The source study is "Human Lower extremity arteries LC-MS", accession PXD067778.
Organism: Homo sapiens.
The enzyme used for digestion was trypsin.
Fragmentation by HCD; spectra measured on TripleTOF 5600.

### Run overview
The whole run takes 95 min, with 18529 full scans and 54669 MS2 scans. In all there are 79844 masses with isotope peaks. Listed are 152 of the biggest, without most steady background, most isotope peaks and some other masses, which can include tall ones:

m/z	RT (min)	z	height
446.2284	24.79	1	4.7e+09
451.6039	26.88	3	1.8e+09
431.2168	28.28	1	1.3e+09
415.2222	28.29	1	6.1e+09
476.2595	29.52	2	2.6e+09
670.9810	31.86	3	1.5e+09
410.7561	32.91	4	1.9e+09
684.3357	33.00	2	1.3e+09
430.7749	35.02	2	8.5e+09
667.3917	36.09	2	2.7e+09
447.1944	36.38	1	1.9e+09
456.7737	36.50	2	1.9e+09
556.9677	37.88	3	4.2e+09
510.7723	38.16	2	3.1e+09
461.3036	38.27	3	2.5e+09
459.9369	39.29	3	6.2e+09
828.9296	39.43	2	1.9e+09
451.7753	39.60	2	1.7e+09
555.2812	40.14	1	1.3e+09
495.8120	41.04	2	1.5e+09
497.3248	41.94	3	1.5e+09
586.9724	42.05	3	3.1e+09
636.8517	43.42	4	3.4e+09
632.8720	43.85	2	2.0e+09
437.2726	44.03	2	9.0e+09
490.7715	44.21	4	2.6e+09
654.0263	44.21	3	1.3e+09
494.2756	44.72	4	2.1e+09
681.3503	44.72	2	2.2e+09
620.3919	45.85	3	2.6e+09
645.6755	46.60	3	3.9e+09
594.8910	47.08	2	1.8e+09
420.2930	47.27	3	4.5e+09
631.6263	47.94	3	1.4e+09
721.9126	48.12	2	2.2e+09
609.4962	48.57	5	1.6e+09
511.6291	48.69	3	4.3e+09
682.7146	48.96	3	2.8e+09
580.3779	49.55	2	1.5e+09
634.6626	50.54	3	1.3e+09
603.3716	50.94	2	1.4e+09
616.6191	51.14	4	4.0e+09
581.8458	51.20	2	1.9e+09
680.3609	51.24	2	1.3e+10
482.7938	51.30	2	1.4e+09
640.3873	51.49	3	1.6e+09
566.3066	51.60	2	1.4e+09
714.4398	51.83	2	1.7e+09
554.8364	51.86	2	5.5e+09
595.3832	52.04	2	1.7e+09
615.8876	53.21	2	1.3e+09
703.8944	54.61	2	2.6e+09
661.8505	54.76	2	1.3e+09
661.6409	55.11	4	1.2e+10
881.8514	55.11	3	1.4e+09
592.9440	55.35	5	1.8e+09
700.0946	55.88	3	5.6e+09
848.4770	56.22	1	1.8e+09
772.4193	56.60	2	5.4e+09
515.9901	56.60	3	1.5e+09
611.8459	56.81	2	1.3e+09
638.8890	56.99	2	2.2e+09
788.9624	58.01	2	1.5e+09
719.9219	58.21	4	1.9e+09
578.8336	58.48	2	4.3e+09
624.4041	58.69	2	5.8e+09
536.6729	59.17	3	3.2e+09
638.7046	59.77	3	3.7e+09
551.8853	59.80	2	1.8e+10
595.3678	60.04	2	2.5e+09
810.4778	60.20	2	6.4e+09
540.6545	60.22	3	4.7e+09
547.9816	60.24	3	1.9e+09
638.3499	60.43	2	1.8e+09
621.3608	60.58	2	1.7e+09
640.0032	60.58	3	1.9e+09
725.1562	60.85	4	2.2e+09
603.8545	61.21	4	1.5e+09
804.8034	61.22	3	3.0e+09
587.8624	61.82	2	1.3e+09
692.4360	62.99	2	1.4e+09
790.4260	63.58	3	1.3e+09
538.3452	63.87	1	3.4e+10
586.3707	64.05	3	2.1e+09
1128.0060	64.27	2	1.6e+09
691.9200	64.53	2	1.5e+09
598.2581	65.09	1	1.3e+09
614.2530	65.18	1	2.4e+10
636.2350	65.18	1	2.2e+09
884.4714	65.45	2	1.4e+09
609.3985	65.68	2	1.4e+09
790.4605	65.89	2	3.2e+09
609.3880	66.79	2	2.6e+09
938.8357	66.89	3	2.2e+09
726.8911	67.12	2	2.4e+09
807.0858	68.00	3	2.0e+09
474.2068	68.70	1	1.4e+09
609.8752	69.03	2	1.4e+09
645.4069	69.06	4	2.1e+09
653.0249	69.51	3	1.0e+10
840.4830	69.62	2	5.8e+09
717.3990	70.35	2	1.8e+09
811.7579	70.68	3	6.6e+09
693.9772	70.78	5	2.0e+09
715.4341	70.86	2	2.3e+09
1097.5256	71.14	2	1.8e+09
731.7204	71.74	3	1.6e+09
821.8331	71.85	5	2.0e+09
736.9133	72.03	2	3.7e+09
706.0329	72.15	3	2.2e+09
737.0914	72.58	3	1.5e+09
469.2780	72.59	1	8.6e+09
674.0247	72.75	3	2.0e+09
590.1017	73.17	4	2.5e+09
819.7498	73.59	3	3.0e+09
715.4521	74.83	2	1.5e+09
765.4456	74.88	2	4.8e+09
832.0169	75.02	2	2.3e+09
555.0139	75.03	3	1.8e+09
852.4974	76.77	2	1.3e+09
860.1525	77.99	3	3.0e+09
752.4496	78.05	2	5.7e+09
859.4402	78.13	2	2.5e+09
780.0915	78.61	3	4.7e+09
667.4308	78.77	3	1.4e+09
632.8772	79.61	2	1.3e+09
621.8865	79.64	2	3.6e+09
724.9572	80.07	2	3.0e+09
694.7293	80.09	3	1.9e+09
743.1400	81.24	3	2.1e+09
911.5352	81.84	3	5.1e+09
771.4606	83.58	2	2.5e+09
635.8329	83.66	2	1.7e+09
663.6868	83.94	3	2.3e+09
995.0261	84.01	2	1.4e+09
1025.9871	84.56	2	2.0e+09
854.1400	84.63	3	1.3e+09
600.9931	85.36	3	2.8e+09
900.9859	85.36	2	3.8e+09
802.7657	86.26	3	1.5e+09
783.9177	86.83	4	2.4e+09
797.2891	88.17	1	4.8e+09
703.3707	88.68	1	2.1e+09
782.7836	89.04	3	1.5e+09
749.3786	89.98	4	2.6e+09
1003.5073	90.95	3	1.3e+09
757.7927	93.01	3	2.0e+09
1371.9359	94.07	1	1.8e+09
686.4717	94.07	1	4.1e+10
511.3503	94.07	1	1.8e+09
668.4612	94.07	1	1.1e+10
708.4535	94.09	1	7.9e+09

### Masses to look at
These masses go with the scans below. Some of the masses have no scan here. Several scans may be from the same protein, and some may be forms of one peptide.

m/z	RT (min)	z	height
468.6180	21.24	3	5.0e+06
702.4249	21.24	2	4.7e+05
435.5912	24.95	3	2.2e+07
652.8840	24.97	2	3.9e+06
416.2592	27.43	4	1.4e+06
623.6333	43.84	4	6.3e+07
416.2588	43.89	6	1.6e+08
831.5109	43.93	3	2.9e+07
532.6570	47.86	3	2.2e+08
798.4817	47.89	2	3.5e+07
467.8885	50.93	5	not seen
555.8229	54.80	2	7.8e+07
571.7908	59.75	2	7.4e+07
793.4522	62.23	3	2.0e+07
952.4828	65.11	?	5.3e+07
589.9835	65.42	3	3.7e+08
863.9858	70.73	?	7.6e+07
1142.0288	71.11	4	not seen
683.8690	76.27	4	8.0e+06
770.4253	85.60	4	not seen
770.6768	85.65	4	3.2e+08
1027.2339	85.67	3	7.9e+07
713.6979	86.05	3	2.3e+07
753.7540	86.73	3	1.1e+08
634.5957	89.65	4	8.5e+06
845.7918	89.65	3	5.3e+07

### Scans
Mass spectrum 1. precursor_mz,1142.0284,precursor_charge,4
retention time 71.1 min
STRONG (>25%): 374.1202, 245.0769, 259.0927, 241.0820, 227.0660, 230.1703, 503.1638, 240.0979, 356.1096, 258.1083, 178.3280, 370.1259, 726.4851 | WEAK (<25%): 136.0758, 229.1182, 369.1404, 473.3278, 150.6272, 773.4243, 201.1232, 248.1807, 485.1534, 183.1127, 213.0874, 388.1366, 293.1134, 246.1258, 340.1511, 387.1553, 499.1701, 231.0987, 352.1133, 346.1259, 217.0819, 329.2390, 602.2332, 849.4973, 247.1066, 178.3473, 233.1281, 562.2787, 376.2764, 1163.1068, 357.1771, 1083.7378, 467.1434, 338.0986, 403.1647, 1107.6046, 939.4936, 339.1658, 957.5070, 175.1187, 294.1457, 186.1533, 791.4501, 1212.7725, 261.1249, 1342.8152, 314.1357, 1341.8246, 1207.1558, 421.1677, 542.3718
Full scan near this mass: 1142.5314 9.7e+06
Annotated peaks: b3 374.12, b2 245.08, EE internal 259.09, EE-18 internal 241.08, b2-18 227.07, tag ion 230.17, b4 503.16, EQ-18 internal 240.10, b3-18 356.11, EQ internal 258.11, EEE-18 internal 370.13, y4 726.49, Y immonium 136.08, EV internal 229.12, y2 473.33, EV-28 internal 201.12, b4-18 485.15, EEE internal 388.14, YE internal 293.11, EE-28 internal 231.10, a3 346.13, a2 217.08, b5 602.23, y10^2 849.50, y1 376.28, y15-17^2 1163.11, VEQ internal 357.18, y5 1083.74, y14^2 1107.60, VEQ-18 internal 339.17, y9-17^2 791.45, y6 1212.77, y7 1341.82, y16^2 1207.16, y5^2 542.37
Proposed peptide: (ac)-SDEEVEQVEEQYEEEEEAQEEEEVQEEEK(tmt)PRPK(tmt) - 0.90

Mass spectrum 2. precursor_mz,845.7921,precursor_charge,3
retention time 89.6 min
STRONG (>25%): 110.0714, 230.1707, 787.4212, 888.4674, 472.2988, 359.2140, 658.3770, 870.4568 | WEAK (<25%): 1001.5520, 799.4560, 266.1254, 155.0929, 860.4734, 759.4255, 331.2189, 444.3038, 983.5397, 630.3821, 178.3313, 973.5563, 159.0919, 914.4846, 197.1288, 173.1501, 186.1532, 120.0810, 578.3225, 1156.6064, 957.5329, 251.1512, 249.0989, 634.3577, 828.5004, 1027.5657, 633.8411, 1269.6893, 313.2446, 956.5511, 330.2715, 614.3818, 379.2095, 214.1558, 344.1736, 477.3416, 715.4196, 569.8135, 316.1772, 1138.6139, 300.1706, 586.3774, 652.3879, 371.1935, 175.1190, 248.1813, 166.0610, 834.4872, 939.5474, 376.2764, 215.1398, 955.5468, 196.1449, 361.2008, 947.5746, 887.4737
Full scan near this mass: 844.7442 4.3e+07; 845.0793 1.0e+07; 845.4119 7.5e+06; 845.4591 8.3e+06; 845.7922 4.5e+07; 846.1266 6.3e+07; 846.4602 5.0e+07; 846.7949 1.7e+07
Annotated peaks: H immonium 110.07, tag ion 230.17, b4 787.42, b5 888.47, b2 472.30, b1 359.21, b3 658.38, b5-18 870.46, b6 1001.55, y4 799.46, HQ internal 266.13, a5 860.47, a4 759.43, a1 331.22, a2 444.30, b6-18 983.54, a3 630.38, a6 973.56, W immonium 159.09, y5 914.48, TL-18 internal 197.13, F immonium 120.08, y7 1156.61, LH internal 251.15, y6 1027.57, b8^2 633.84, y8 1269.69, LHQ internal 379.21, EIDK(tmt) internal 715.42, b7^2 569.81, b7 1138.61, LW internal 300.17, IDK(tmt) internal 586.38, QLE internal 371.19, TL internal 215.14
Proposed peptide: (tmt)-ELWETLHQLEIDK(tmt)FEF - 0.99

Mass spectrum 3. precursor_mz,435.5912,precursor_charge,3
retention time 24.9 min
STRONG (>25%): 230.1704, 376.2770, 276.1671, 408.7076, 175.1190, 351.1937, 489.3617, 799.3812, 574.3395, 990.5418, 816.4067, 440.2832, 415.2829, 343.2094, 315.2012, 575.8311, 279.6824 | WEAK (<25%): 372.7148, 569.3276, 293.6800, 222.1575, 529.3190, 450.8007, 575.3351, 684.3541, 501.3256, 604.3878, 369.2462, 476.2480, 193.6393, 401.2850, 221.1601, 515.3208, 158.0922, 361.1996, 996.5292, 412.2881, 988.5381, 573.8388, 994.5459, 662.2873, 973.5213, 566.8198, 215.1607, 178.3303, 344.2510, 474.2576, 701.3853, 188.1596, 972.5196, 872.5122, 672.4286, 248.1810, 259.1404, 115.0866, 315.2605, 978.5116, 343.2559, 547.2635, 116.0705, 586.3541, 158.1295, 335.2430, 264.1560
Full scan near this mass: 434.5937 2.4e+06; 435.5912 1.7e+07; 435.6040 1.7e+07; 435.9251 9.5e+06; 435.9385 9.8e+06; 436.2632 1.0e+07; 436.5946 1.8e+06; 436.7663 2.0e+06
Annotated peaks: tag ion 230.17, y1 376.28, b5^2 408.71, b4^2 351.19, y2 489.36, b5-17 799.38, b5 816.41, b2-17 440.28, b3-17 569.33, b3^2 293.68, b4-17 684.35, y3 604.39, b1^2 193.64, b4 701.39, b3 586.35
Proposed peptide: (tmt)-RAEDDLK(tmt) - 0.99

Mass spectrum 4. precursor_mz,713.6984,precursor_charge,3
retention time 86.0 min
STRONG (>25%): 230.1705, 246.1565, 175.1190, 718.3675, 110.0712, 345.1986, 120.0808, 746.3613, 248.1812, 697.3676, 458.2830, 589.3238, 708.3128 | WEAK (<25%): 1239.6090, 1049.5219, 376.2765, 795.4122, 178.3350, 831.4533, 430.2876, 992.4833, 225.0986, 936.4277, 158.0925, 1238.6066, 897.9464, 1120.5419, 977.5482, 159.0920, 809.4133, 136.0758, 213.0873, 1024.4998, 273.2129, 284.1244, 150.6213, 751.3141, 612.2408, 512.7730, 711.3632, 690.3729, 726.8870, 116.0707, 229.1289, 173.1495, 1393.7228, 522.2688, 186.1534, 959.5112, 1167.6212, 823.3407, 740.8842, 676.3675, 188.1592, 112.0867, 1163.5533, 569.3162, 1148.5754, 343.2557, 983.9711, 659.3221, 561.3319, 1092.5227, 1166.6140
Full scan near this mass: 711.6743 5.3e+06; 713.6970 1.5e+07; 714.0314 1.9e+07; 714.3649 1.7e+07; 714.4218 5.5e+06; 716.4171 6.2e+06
Annotated peaks: tag ion 230.17, y2 246.16, y1 175.12, b4 718.37, H immonium 110.07, b1 345.20, F immonium 120.08, y6 746.36, b2 458.28, b3 589.32, b5 831.45, a2 430.29, SH internal 225.10, y1-17 158.09, y15^2 897.95, b12^2 809.41, y12^2 711.36, a4 690.37, y2-17 229.13, b10 1393.72, y4 522.27, b6 959.51, R-17 immonium 112.09, y10-17 1163.55, y5 659.32, a3 561.33
Proposed peptide: (tmt)-DLMELQALIDSHFEAR plus a sodium ion in place of a proton (+21.982 Da), site not determined - 0.90

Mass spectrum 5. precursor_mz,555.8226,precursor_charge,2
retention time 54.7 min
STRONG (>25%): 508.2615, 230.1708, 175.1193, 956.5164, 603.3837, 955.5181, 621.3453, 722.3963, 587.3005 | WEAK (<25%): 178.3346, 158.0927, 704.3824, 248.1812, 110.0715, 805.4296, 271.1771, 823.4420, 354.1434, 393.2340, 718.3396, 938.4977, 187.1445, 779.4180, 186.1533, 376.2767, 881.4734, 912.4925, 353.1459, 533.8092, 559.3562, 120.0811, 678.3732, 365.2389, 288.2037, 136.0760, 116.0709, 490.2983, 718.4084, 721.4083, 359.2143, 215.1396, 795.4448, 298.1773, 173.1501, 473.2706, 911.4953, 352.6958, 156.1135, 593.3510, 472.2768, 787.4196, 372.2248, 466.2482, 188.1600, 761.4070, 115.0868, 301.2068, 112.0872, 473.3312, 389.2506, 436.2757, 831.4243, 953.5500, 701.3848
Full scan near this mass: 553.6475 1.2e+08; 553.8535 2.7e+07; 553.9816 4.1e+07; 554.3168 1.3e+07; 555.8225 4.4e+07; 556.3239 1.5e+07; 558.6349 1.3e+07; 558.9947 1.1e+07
Annotated peaks: b2 508.26, tag ion 230.17, y1 175.12, y5 603.38, b3 621.35, b4 722.40, y1-17 158.09, b4-18 704.38, b5-18 805.43, y2-17 271.18, b5 823.44, b1 393.23, IT-28 internal 187.14, a1 365.24, y2 288.20, Y immonium 136.08, y4 490.30, y6 718.41, IT internal 215.14, a5 795.44, y4-17 473.27, a3 593.35, y3-17 372.22, R-17 immonium 112.09, y3 389.25, y6-17 701.38
Proposed peptide: (tmt)-YDITTLR - 0.99

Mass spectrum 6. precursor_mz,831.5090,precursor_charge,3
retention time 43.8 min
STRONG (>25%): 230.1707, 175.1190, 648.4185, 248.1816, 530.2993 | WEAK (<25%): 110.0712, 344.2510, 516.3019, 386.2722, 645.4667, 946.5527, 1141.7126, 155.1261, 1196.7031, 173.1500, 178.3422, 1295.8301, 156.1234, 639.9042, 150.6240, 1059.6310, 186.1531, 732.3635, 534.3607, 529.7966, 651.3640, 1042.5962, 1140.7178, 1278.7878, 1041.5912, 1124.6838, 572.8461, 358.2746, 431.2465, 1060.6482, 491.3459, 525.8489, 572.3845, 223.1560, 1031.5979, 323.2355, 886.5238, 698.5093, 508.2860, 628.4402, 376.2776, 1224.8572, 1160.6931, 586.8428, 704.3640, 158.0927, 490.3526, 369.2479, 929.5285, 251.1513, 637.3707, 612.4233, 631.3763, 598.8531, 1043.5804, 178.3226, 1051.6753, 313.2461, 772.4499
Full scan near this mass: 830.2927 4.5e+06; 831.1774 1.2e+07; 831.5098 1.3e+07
Annotated peaks: tag ion 230.17, y1 175.12, b7^2 648.42, H immonium 110.07, b1 386.27, y3 645.47, y6 946.55, y8 1196.70, b7 1295.83, b7-17^2 639.90, y7 1059.63, b5^2 534.36, y7-17 1042.60, b7-17 1278.79, a1 358.27, b5-17^2 525.85, y3^2 323.24, y3-17 628.44, y1-17 158.09, y6-17 929.53, y8^2 598.85
Proposed peptide: (tmt)-RK(tmt)PLNIDHLGEDK(tmt)LR at M+1 - 0.99

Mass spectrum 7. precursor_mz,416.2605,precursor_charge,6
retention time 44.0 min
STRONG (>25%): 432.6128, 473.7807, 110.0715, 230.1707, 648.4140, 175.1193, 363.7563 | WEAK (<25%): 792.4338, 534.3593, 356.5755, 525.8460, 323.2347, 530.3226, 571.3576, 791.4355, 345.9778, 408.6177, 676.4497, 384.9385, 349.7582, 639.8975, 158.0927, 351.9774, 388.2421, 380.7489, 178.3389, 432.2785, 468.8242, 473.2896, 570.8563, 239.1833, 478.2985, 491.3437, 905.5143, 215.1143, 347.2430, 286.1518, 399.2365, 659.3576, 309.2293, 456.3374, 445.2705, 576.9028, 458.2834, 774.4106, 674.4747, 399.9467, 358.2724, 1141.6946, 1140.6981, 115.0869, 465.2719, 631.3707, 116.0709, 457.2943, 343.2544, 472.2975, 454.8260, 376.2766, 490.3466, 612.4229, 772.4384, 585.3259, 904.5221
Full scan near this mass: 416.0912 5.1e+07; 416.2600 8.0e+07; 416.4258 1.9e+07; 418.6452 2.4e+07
Annotated peaks: b7^3 432.61, y6^2 473.78, H immonium 110.07, tag ion 230.17, b7^2 648.41, y1 175.12, b2-17^2 363.76, b5^2 534.36, b5^3 356.58, b5-17^2 525.85, y3^2 323.23, y7^2 530.32, b7-17^2 639.90, y1-17 158.09, y4^2 380.75, b4-17^2 468.82, DK(tmt) internal 473.29, b8^3 478.30, GEDK(tmt) internal 659.36, y5^2 445.27, y6-17^2 465.27
Proposed peptide: (tmt)-RK(tmt)PLNIDHLGEDK(tmt)LR at M+1 - 0.99

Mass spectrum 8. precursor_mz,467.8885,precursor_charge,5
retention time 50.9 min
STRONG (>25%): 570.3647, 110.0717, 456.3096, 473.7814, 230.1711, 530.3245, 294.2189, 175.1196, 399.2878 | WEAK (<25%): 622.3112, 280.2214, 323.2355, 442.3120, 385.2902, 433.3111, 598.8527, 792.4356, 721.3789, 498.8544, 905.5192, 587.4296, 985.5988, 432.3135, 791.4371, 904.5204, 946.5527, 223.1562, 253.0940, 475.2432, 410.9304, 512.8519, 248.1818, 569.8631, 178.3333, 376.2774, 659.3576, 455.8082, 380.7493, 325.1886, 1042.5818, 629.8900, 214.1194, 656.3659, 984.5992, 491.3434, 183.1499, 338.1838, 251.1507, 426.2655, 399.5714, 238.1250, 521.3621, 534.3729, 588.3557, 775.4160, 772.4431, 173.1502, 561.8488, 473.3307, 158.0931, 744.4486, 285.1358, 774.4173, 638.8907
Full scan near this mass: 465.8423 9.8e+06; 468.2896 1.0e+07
Annotated peaks: b6^2 570.36, H immonium 110.07, b4^2 456.31, y6^2 473.78, tag ion 230.17, y7^2 530.32, b1^2 294.22, y1 175.12, b3^2 399.29, y3^2 323.24, y8^2 598.85, b1 587.43, y6 946.55, HL-28 internal 223.16, DH internal 253.09, b5^2 512.85, GEDK(tmt) internal 659.36, y4^2 380.75, PLN internal 325.19, b7-18^2 629.89, y9^2 656.37, HL internal 251.15, b7^3 426.27, y8^3 399.57, b6-17^2 561.85, y1-17 158.09, b7^2 638.89
Proposed peptide: (tmt)-K(tmt)PLNIDHLGEDK(tmt)LR - 0.99

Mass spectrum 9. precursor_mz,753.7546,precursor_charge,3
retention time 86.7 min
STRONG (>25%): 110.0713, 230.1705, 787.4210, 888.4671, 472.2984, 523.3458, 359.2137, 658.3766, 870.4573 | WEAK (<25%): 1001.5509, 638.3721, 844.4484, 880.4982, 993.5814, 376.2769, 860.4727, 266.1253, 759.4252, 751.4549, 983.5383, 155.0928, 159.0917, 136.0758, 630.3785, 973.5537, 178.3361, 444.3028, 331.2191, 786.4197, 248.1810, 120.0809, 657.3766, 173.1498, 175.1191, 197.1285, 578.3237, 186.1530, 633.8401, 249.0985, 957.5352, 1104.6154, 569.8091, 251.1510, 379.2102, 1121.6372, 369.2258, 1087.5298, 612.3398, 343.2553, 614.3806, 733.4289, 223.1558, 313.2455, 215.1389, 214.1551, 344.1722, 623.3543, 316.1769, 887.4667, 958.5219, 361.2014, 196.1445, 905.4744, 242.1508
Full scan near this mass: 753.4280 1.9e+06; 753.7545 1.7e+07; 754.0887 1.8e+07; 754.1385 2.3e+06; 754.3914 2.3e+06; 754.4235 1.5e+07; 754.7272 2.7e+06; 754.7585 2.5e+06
Relative to scan 2, this peptide measures about 276.11 Da lighter. The peaks in common include scan 2's b1, b2, b3, b4, b5, b6, b7^2 and b8^2. Shifted by that mass: that scan's y4 to 523.35 (y2 here), y5 to 638.37 (y3 here), y6 to 751.45 (y4 here), y7 to 880.50 (y5 here), y8 to 993.58 (y6 here).
Annotated peaks: H immonium 110.07, tag ion 230.17, b4 787.42, b5 888.47, b2 472.30, y2 523.35, b1 359.21, b3 658.38, b5-18 870.46, b6 1001.55, y3 638.37, y5 880.50, y6 993.58, a5 860.47, HQ internal 266.13, a4 759.43, y4 751.45, b6-18 983.54, W immonium 159.09, a3 630.38, a6 973.55, a2 444.30, a1 331.22, F immonium 120.08, TL-18 internal 197.13, b8^2 633.84, y7-17 1104.62, b7^2 569.81, LH internal 251.15, LHQ internal 379.21, y7 1121.64, LH-28 internal 223.16, TL internal 215.14, QL-28 internal 214.16, QL internal 242.15
Proposed peptide: (tmt)-ELWETLHQLEIDK(tmt)F - 0.99

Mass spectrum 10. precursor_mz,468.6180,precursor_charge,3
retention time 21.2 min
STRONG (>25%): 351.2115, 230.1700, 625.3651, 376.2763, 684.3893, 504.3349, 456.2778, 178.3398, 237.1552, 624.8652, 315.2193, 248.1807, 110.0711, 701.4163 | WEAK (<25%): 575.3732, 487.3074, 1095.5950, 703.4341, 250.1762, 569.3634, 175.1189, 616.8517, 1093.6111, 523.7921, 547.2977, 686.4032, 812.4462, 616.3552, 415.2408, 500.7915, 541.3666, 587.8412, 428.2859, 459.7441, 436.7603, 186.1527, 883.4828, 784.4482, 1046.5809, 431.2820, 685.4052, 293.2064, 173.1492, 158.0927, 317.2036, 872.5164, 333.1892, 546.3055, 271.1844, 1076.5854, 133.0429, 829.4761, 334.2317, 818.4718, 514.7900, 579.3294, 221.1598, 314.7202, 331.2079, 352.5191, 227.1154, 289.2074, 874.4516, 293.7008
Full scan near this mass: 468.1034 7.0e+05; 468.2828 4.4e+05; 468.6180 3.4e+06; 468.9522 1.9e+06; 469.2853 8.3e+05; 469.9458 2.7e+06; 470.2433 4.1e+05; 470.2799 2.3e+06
Annotated peaks: b4^2 351.21, tag ion 230.17, y1 376.28, b4-17 684.39, y2 504.33, b2-17 456.28, b2^2 237.16, b4 701.42, y3 575.37, y2-17 487.31, y4 703.43, b3-17 569.36, y4-17 686.40, b5-17 812.45, b5^2 415.24, b6-17 883.48, b1 317.20, b5 829.48, b7^2 514.79, a1 289.21, b3^2 293.70
Proposed peptide: (tmt)-SRIDQAQK(tmt) - 0.99

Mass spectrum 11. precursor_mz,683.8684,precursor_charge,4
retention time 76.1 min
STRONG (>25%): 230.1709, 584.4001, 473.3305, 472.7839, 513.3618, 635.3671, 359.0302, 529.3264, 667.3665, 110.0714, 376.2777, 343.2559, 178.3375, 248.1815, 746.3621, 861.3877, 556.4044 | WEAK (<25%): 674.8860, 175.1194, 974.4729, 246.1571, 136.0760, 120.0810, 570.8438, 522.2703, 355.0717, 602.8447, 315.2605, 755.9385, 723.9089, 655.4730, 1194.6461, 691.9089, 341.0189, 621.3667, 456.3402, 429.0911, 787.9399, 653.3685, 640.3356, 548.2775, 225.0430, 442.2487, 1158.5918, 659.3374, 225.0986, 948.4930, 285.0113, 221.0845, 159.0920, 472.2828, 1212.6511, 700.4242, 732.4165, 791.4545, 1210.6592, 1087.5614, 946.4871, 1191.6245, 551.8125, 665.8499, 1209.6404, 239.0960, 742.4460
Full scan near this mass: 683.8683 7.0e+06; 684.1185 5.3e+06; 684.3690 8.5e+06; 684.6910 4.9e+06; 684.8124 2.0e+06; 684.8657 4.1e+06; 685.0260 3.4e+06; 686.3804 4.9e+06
Against scan 4, this peptide measures about 593.37 Da heavier. Shared peaks include that scan's y1, y2, y4 and y6.
Annotated peaks: tag ion 230.17, b4^2 472.78, b5^2 529.33, b7^2 667.37, H immonium 110.07, y6 746.36, y7 861.39, y1 175.12, y8 974.47, y2 246.16, F immonium 120.08, y4 522.27, b6^2 602.84, b8^2 723.91, b9^2 787.94, y10 1158.59, NK(tmt)DL internal 700.42, y9 1087.56
Proposed peptide: (tmt)-QNK(tmt)DLM(ox)ELQALIDSHFEAR - 0.99

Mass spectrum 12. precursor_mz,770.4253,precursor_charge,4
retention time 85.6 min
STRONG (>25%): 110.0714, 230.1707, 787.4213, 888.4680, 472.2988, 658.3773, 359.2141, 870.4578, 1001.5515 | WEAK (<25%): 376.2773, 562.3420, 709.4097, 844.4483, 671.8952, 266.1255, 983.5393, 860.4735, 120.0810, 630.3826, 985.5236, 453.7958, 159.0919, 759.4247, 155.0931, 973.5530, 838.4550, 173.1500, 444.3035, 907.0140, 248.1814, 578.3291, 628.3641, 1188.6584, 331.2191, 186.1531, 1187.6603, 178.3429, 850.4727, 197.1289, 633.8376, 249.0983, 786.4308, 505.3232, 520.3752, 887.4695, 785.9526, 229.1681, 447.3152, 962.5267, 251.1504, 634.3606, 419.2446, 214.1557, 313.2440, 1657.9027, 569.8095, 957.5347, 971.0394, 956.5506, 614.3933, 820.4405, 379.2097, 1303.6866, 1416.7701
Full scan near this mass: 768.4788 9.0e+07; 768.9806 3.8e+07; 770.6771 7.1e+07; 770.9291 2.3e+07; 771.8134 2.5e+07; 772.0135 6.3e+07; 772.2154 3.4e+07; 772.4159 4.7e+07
Against scan 2, the neutral mass is about 543.32 Da heavier. Recurring here: scan 2's b1, b2, b3, b4, b5, b6, b7^2 and b8^2.
Annotated peaks: H immonium 110.07, tag ion 230.17, b4 787.42, b5 888.47, b2 472.30, b3 658.38, b1 359.21, b5-18 870.46, b6 1001.55, y1 376.28, y3 562.34, y4 709.41, y7^2 671.90, HQ internal 266.13, b6-18 983.54, a5 860.47, F immonium 120.08, a3 630.38, y6 985.52, W immonium 159.09, a4 759.42, a6 973.55, y5 838.46, a2 444.30, y11^2 907.01, a1 331.22, y10^2 850.47, b8^2 633.84, y2 505.32, y9^2 785.95, y12-17^2 962.53, LH internal 251.15, b7^2 569.81, y12^2 971.04, y5-18 820.44, LHQ internal 379.21
Proposed peptide: (tmt)-ELWETLHQLEIDK(tmt)FEFGEK(tmt) - 0.99

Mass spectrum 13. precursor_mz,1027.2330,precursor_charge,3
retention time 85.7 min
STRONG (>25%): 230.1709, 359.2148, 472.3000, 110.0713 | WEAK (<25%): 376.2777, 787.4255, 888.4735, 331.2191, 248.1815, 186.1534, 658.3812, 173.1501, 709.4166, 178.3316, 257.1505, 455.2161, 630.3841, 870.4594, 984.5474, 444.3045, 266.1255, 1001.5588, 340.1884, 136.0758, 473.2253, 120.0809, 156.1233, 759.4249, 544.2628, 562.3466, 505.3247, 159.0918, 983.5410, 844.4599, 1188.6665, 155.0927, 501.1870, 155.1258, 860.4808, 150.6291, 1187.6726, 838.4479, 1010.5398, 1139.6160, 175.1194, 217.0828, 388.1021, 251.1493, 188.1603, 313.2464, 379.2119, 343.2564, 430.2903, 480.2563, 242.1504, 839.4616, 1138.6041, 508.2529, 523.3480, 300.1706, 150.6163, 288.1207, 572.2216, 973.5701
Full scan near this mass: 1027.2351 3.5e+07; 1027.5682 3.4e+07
Annotated peaks: tag ion 230.17, b1 359.21, b2 472.30, H immonium 110.07, y1 376.28, b4 787.43, b5 888.47, a1 331.22, b3 658.38, y4 709.42, a3 630.38, b5-18 870.46, b6-18+i 984.55, a2 444.30, HQ internal 266.13, b6 1001.56, F immonium 120.08, a4 759.42, y3 562.35, y2 505.32, W immonium 159.09, b6-18 983.54, a5 860.48, y5 838.45, b7+i 1139.62, LHQ internal 379.21, QL internal 242.15, b7 1138.60, HQLE internal 508.25, LW internal 300.17
Proposed peptide: (tmt)-ELWETLHQLEIDK(tmt)FEFGEK(tmt) at M+1 - 0.98

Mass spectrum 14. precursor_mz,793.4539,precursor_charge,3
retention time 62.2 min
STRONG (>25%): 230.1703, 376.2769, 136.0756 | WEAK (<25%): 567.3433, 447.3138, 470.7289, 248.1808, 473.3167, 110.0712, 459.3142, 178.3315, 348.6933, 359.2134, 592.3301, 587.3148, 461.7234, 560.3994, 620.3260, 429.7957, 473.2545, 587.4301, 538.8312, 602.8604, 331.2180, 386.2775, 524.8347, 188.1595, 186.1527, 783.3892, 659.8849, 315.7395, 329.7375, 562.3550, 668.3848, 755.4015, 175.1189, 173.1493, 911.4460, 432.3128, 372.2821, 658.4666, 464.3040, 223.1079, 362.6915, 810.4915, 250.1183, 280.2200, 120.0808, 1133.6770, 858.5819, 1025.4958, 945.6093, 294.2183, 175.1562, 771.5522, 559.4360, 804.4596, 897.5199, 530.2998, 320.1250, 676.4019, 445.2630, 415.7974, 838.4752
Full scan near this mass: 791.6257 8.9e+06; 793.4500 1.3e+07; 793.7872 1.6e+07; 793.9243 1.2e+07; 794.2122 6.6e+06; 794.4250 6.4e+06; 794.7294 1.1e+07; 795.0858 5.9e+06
Annotated peaks: tag ion 230.17, y1 376.28, Y immonium 136.08, b7^2 567.34, y2 447.31, b5^2 473.32, y3 560.40, b4^2 429.80, b1 587.43, b6^2 538.83, b8^2 602.86, b3^2 386.28, b9^2 659.88, b2^2 329.74, b2 658.47, b5-18^2 464.30, y5 810.49, b7 1133.68, b4 858.58, b5 945.61, b1^2 294.22, b3 771.55, a1 559.44, y6 897.52
Proposed peptide: (tmt)-K(tmt)ALSSMGANYSSYLAK(tmt) - 0.99

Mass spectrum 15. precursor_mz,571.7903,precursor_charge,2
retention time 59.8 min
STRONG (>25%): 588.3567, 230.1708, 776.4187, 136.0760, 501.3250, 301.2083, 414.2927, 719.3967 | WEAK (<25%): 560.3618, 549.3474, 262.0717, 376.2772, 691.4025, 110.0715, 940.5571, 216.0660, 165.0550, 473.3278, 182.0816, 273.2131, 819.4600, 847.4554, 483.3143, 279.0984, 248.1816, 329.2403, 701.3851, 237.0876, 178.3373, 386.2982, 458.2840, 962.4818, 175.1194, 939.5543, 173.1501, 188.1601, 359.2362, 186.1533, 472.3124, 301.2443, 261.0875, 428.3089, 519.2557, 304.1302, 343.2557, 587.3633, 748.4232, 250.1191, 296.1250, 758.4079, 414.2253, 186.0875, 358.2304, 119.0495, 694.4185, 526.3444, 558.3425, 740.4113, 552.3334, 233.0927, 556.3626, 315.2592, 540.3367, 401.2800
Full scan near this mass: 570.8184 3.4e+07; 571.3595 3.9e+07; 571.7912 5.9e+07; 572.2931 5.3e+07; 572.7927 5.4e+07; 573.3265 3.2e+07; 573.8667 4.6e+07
Annotated peaks: b4 588.36, tag ion 230.17, b6 776.42, Y immonium 136.08, b3 501.33, b1 301.21, b2 414.29, b5 719.40, a4 560.36, a5 691.40, a3 473.33, y1 182.08, a1 273.21, a7 819.46, b7 847.46, b3-18 483.31, y2-17 279.10, b5-18 701.39, a2 386.30, a6 748.42, y2 296.13, b6-18 758.41, AN internal 186.09
Proposed peptide: (tmt)-ALSSMGANY - 0.99

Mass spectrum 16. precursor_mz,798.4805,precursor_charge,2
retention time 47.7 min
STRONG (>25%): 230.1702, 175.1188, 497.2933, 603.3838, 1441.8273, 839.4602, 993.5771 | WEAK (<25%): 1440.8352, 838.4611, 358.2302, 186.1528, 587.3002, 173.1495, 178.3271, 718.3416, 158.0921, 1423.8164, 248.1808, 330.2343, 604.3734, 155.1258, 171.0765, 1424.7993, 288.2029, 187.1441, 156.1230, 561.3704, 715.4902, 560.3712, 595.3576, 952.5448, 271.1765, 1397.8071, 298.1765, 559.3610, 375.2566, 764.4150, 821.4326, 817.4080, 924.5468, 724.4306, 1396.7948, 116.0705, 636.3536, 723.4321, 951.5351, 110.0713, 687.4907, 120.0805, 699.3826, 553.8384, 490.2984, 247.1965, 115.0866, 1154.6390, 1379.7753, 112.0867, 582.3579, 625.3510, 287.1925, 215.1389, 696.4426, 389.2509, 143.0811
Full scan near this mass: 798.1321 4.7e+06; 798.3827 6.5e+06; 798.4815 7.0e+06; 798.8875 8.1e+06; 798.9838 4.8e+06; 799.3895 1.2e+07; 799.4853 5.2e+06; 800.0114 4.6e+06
Against scan 5, this peptide measures about 485.32 Da heavier. The peaks in common include that scan's y1, y2, y3, y4 and y5. Moved by the same mass: that scan's b2 to 993.58 (b4 here).
Annotated peaks: tag ion 230.17, y1 175.12, b4^2 497.29, y5 603.38, b4 993.58, b1 358.23, y1-17 158.09, a1 330.23, y2 288.20, b2 715.49, b6-18^2 595.36, y2-17 271.18, K(tmt)YD internal 636.35, a2 687.49, b5^2 553.84, y4 490.30, R-17 immonium 112.09, y3 389.25
Proposed peptide: (tmt)-QK(tmt)YDITTLR - 0.99

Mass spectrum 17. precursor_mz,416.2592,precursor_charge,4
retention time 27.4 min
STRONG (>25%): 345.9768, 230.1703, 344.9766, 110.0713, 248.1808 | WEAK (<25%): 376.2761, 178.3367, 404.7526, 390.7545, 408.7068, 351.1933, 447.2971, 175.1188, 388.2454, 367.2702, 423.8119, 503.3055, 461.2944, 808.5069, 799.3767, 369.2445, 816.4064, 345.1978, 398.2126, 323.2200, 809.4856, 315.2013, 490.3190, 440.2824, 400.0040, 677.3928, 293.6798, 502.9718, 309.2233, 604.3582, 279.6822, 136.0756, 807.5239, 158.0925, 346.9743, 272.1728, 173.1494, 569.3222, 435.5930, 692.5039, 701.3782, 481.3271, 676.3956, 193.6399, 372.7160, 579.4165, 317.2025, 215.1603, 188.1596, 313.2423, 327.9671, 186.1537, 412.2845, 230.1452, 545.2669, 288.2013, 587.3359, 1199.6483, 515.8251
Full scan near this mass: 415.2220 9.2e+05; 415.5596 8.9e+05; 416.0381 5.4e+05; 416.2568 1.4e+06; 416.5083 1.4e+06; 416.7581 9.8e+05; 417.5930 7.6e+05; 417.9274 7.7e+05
Against scan 3, the neutral mass is about 357.26 Da heavier. Shared peaks include that scan's b1^2, b3^2, b4, b4^2, b5, b5^2 and y1.
Annotated peaks: tag ion 230.17, y1 376.28, b5^2 408.71, b4^2 351.19, y2^2 367.27, y3^2 423.81, b5-17 799.38, b5 816.41, b2-17 440.28, b3^2 293.68, b3-17 569.32, b4 701.38, y4^2 481.33, b1^2 193.64
Proposed peptide: (tmt)-RAEDDLK(tmt)K(tmt) - 0.99

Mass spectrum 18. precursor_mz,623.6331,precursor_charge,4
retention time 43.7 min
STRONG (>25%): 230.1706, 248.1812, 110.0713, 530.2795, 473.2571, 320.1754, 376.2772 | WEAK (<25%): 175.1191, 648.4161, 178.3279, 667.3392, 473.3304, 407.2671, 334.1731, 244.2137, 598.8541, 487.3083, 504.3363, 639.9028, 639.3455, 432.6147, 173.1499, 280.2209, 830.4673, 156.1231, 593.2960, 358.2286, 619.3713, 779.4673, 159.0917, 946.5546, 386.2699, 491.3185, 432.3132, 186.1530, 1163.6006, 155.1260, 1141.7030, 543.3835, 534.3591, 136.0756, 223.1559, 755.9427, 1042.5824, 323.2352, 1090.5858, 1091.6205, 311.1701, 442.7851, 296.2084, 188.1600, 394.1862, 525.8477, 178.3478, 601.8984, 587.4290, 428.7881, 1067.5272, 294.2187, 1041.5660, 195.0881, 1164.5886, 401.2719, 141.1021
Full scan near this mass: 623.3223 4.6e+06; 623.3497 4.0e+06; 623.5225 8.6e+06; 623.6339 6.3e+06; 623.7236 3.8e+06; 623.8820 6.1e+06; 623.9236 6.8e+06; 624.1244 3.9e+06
Against scan 8, this peptide measures about 156.10 Da heavier. Shared peaks include that scan's y1, y3^2, y6 and y8^2. Shifted by that mass, divided by the ion's charge: scan 8's b4^2 to 534.36 (b5^2 here), b6^2 to 648.42 (b7^2 here).
Annotated peaks: tag ion 230.17, H immonium 110.07, y1 175.12, b7^2 648.42, y8^2 598.85, b7-17^2 639.90, b7^3 432.61, precursor-17^4 619.37, y6 946.55, b1 386.27, b5^2 534.36, y3^2 323.24, b5-17^2 525.85
Proposed peptide: (tmt)-RK(tmt)PLNIDHLGEDK(tmt)LR - 0.90

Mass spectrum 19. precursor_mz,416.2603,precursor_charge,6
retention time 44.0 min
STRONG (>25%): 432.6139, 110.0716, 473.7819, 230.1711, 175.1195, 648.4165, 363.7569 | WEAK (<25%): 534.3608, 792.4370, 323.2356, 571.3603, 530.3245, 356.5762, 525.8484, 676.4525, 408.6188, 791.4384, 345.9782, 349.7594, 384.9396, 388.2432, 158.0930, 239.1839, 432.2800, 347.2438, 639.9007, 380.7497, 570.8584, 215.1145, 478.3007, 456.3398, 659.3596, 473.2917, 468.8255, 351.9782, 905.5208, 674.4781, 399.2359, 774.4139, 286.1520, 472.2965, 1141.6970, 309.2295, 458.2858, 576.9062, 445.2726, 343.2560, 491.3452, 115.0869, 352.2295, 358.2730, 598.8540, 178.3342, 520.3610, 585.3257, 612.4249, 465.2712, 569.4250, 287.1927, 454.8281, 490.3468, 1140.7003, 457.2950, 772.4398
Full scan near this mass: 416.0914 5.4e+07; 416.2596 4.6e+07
Annotated peaks: b7^3 432.61, H immonium 110.07, y6^2 473.78, tag ion 230.17, y1 175.12, b7^2 648.42, b2-17^2 363.76, b5^2 534.36, y3^2 323.24, y7^2 530.32, b5^3 356.58, b5-17^2 525.85, y1-17 158.09, b7-17^2 639.90, y4^2 380.75, b8^3 478.30, GEDK(tmt) internal 659.36, DK(tmt) internal 473.29, b4-17^2 468.83, y5^2 445.27, y8^2 598.85, y6-17^2 465.27
Proposed peptide: (tmt)-RK(tmt)PLNIDHLGEDK(tmt)LR at M+1 - 0.99

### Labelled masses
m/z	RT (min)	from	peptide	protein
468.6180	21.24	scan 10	(tmt)-SRIDQAQK(tmt)	TNNT3
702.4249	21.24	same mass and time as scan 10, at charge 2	(tmt)-SRIDQAQK(tmt)	TNNT3
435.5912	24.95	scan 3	(tmt)-RAEDDLK(tmt)	TNNT3
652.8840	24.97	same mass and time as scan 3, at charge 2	(tmt)-RAEDDLK(tmt)	TNNT3
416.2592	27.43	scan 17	(tmt)-RAEDDLK(tmt)K(tmt)	TNNT3
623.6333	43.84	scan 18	(tmt)-RK(tmt)PLNIDHLGEDK(tmt)LR	TNNT3
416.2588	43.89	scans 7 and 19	(tmt)-RK(tmt)PLNIDHLGEDK(tmt)LR at M+1	TNNT3
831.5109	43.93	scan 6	(tmt)-RK(tmt)PLNIDHLGEDK(tmt)LR at M+1	TNNT3
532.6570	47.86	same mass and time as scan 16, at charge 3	(tmt)-QK(tmt)YDITTLR	TNNT3
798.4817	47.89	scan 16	(tmt)-QK(tmt)YDITTLR	TNNT3
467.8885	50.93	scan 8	(tmt)-K(tmt)PLNIDHLGEDK(tmt)LR	TNNT3
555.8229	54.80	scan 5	(tmt)-YDITTLR	TNNT3
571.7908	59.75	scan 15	(tmt)-ALSSMGANY	TNNT3
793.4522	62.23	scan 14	(tmt)-K(tmt)ALSSMGANYSSYLAK(tmt)	TNNT3
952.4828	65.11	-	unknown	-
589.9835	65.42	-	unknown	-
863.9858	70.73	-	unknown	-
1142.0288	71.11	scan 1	(ac)-SDEEVEQVEEQYEEEEEAQEEEEVQEEEK(tmt)PRPK(tmt)	a variant or close relative of TNNT3
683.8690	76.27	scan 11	(tmt)-QNK(tmt)DLM(ox)ELQALIDSHFEAR	TNNT3
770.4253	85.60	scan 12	(tmt)-ELWETLHQLEIDK(tmt)FEFGEK(tmt)	TNNT3
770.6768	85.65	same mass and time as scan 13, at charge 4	(tmt)-ELWETLHQLEIDK(tmt)FEFGEK(tmt) at M+1	TNNT3
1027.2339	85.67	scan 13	(tmt)-ELWETLHQLEIDK(tmt)FEFGEK(tmt) at M+1	TNNT3
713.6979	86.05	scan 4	(tmt)-DLMELQALIDSHFEAR and a sodium ion in place of a proton (+21.982 Da), position not fixed by the fragments	TNNT3
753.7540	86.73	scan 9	(tmt)-ELWETLHQLEIDK(tmt)F	TNNT3
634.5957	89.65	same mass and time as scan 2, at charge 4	(tmt)-ELWETLHQLEIDK(tmt)FEF	TNNT3
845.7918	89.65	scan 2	(tmt)-ELWETLHQLEIDK(tmt)FEF	TNNT3

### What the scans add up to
- Scans 1, 2, 3, 4, 5, 6, 7, 8, 9, 10, 11, 12, 13, 14, 15, 16, 17, 18 and 19: 15 peptides of Troponin T, fast skeletal muscle (TNNT3, P45378) or of its close relatives.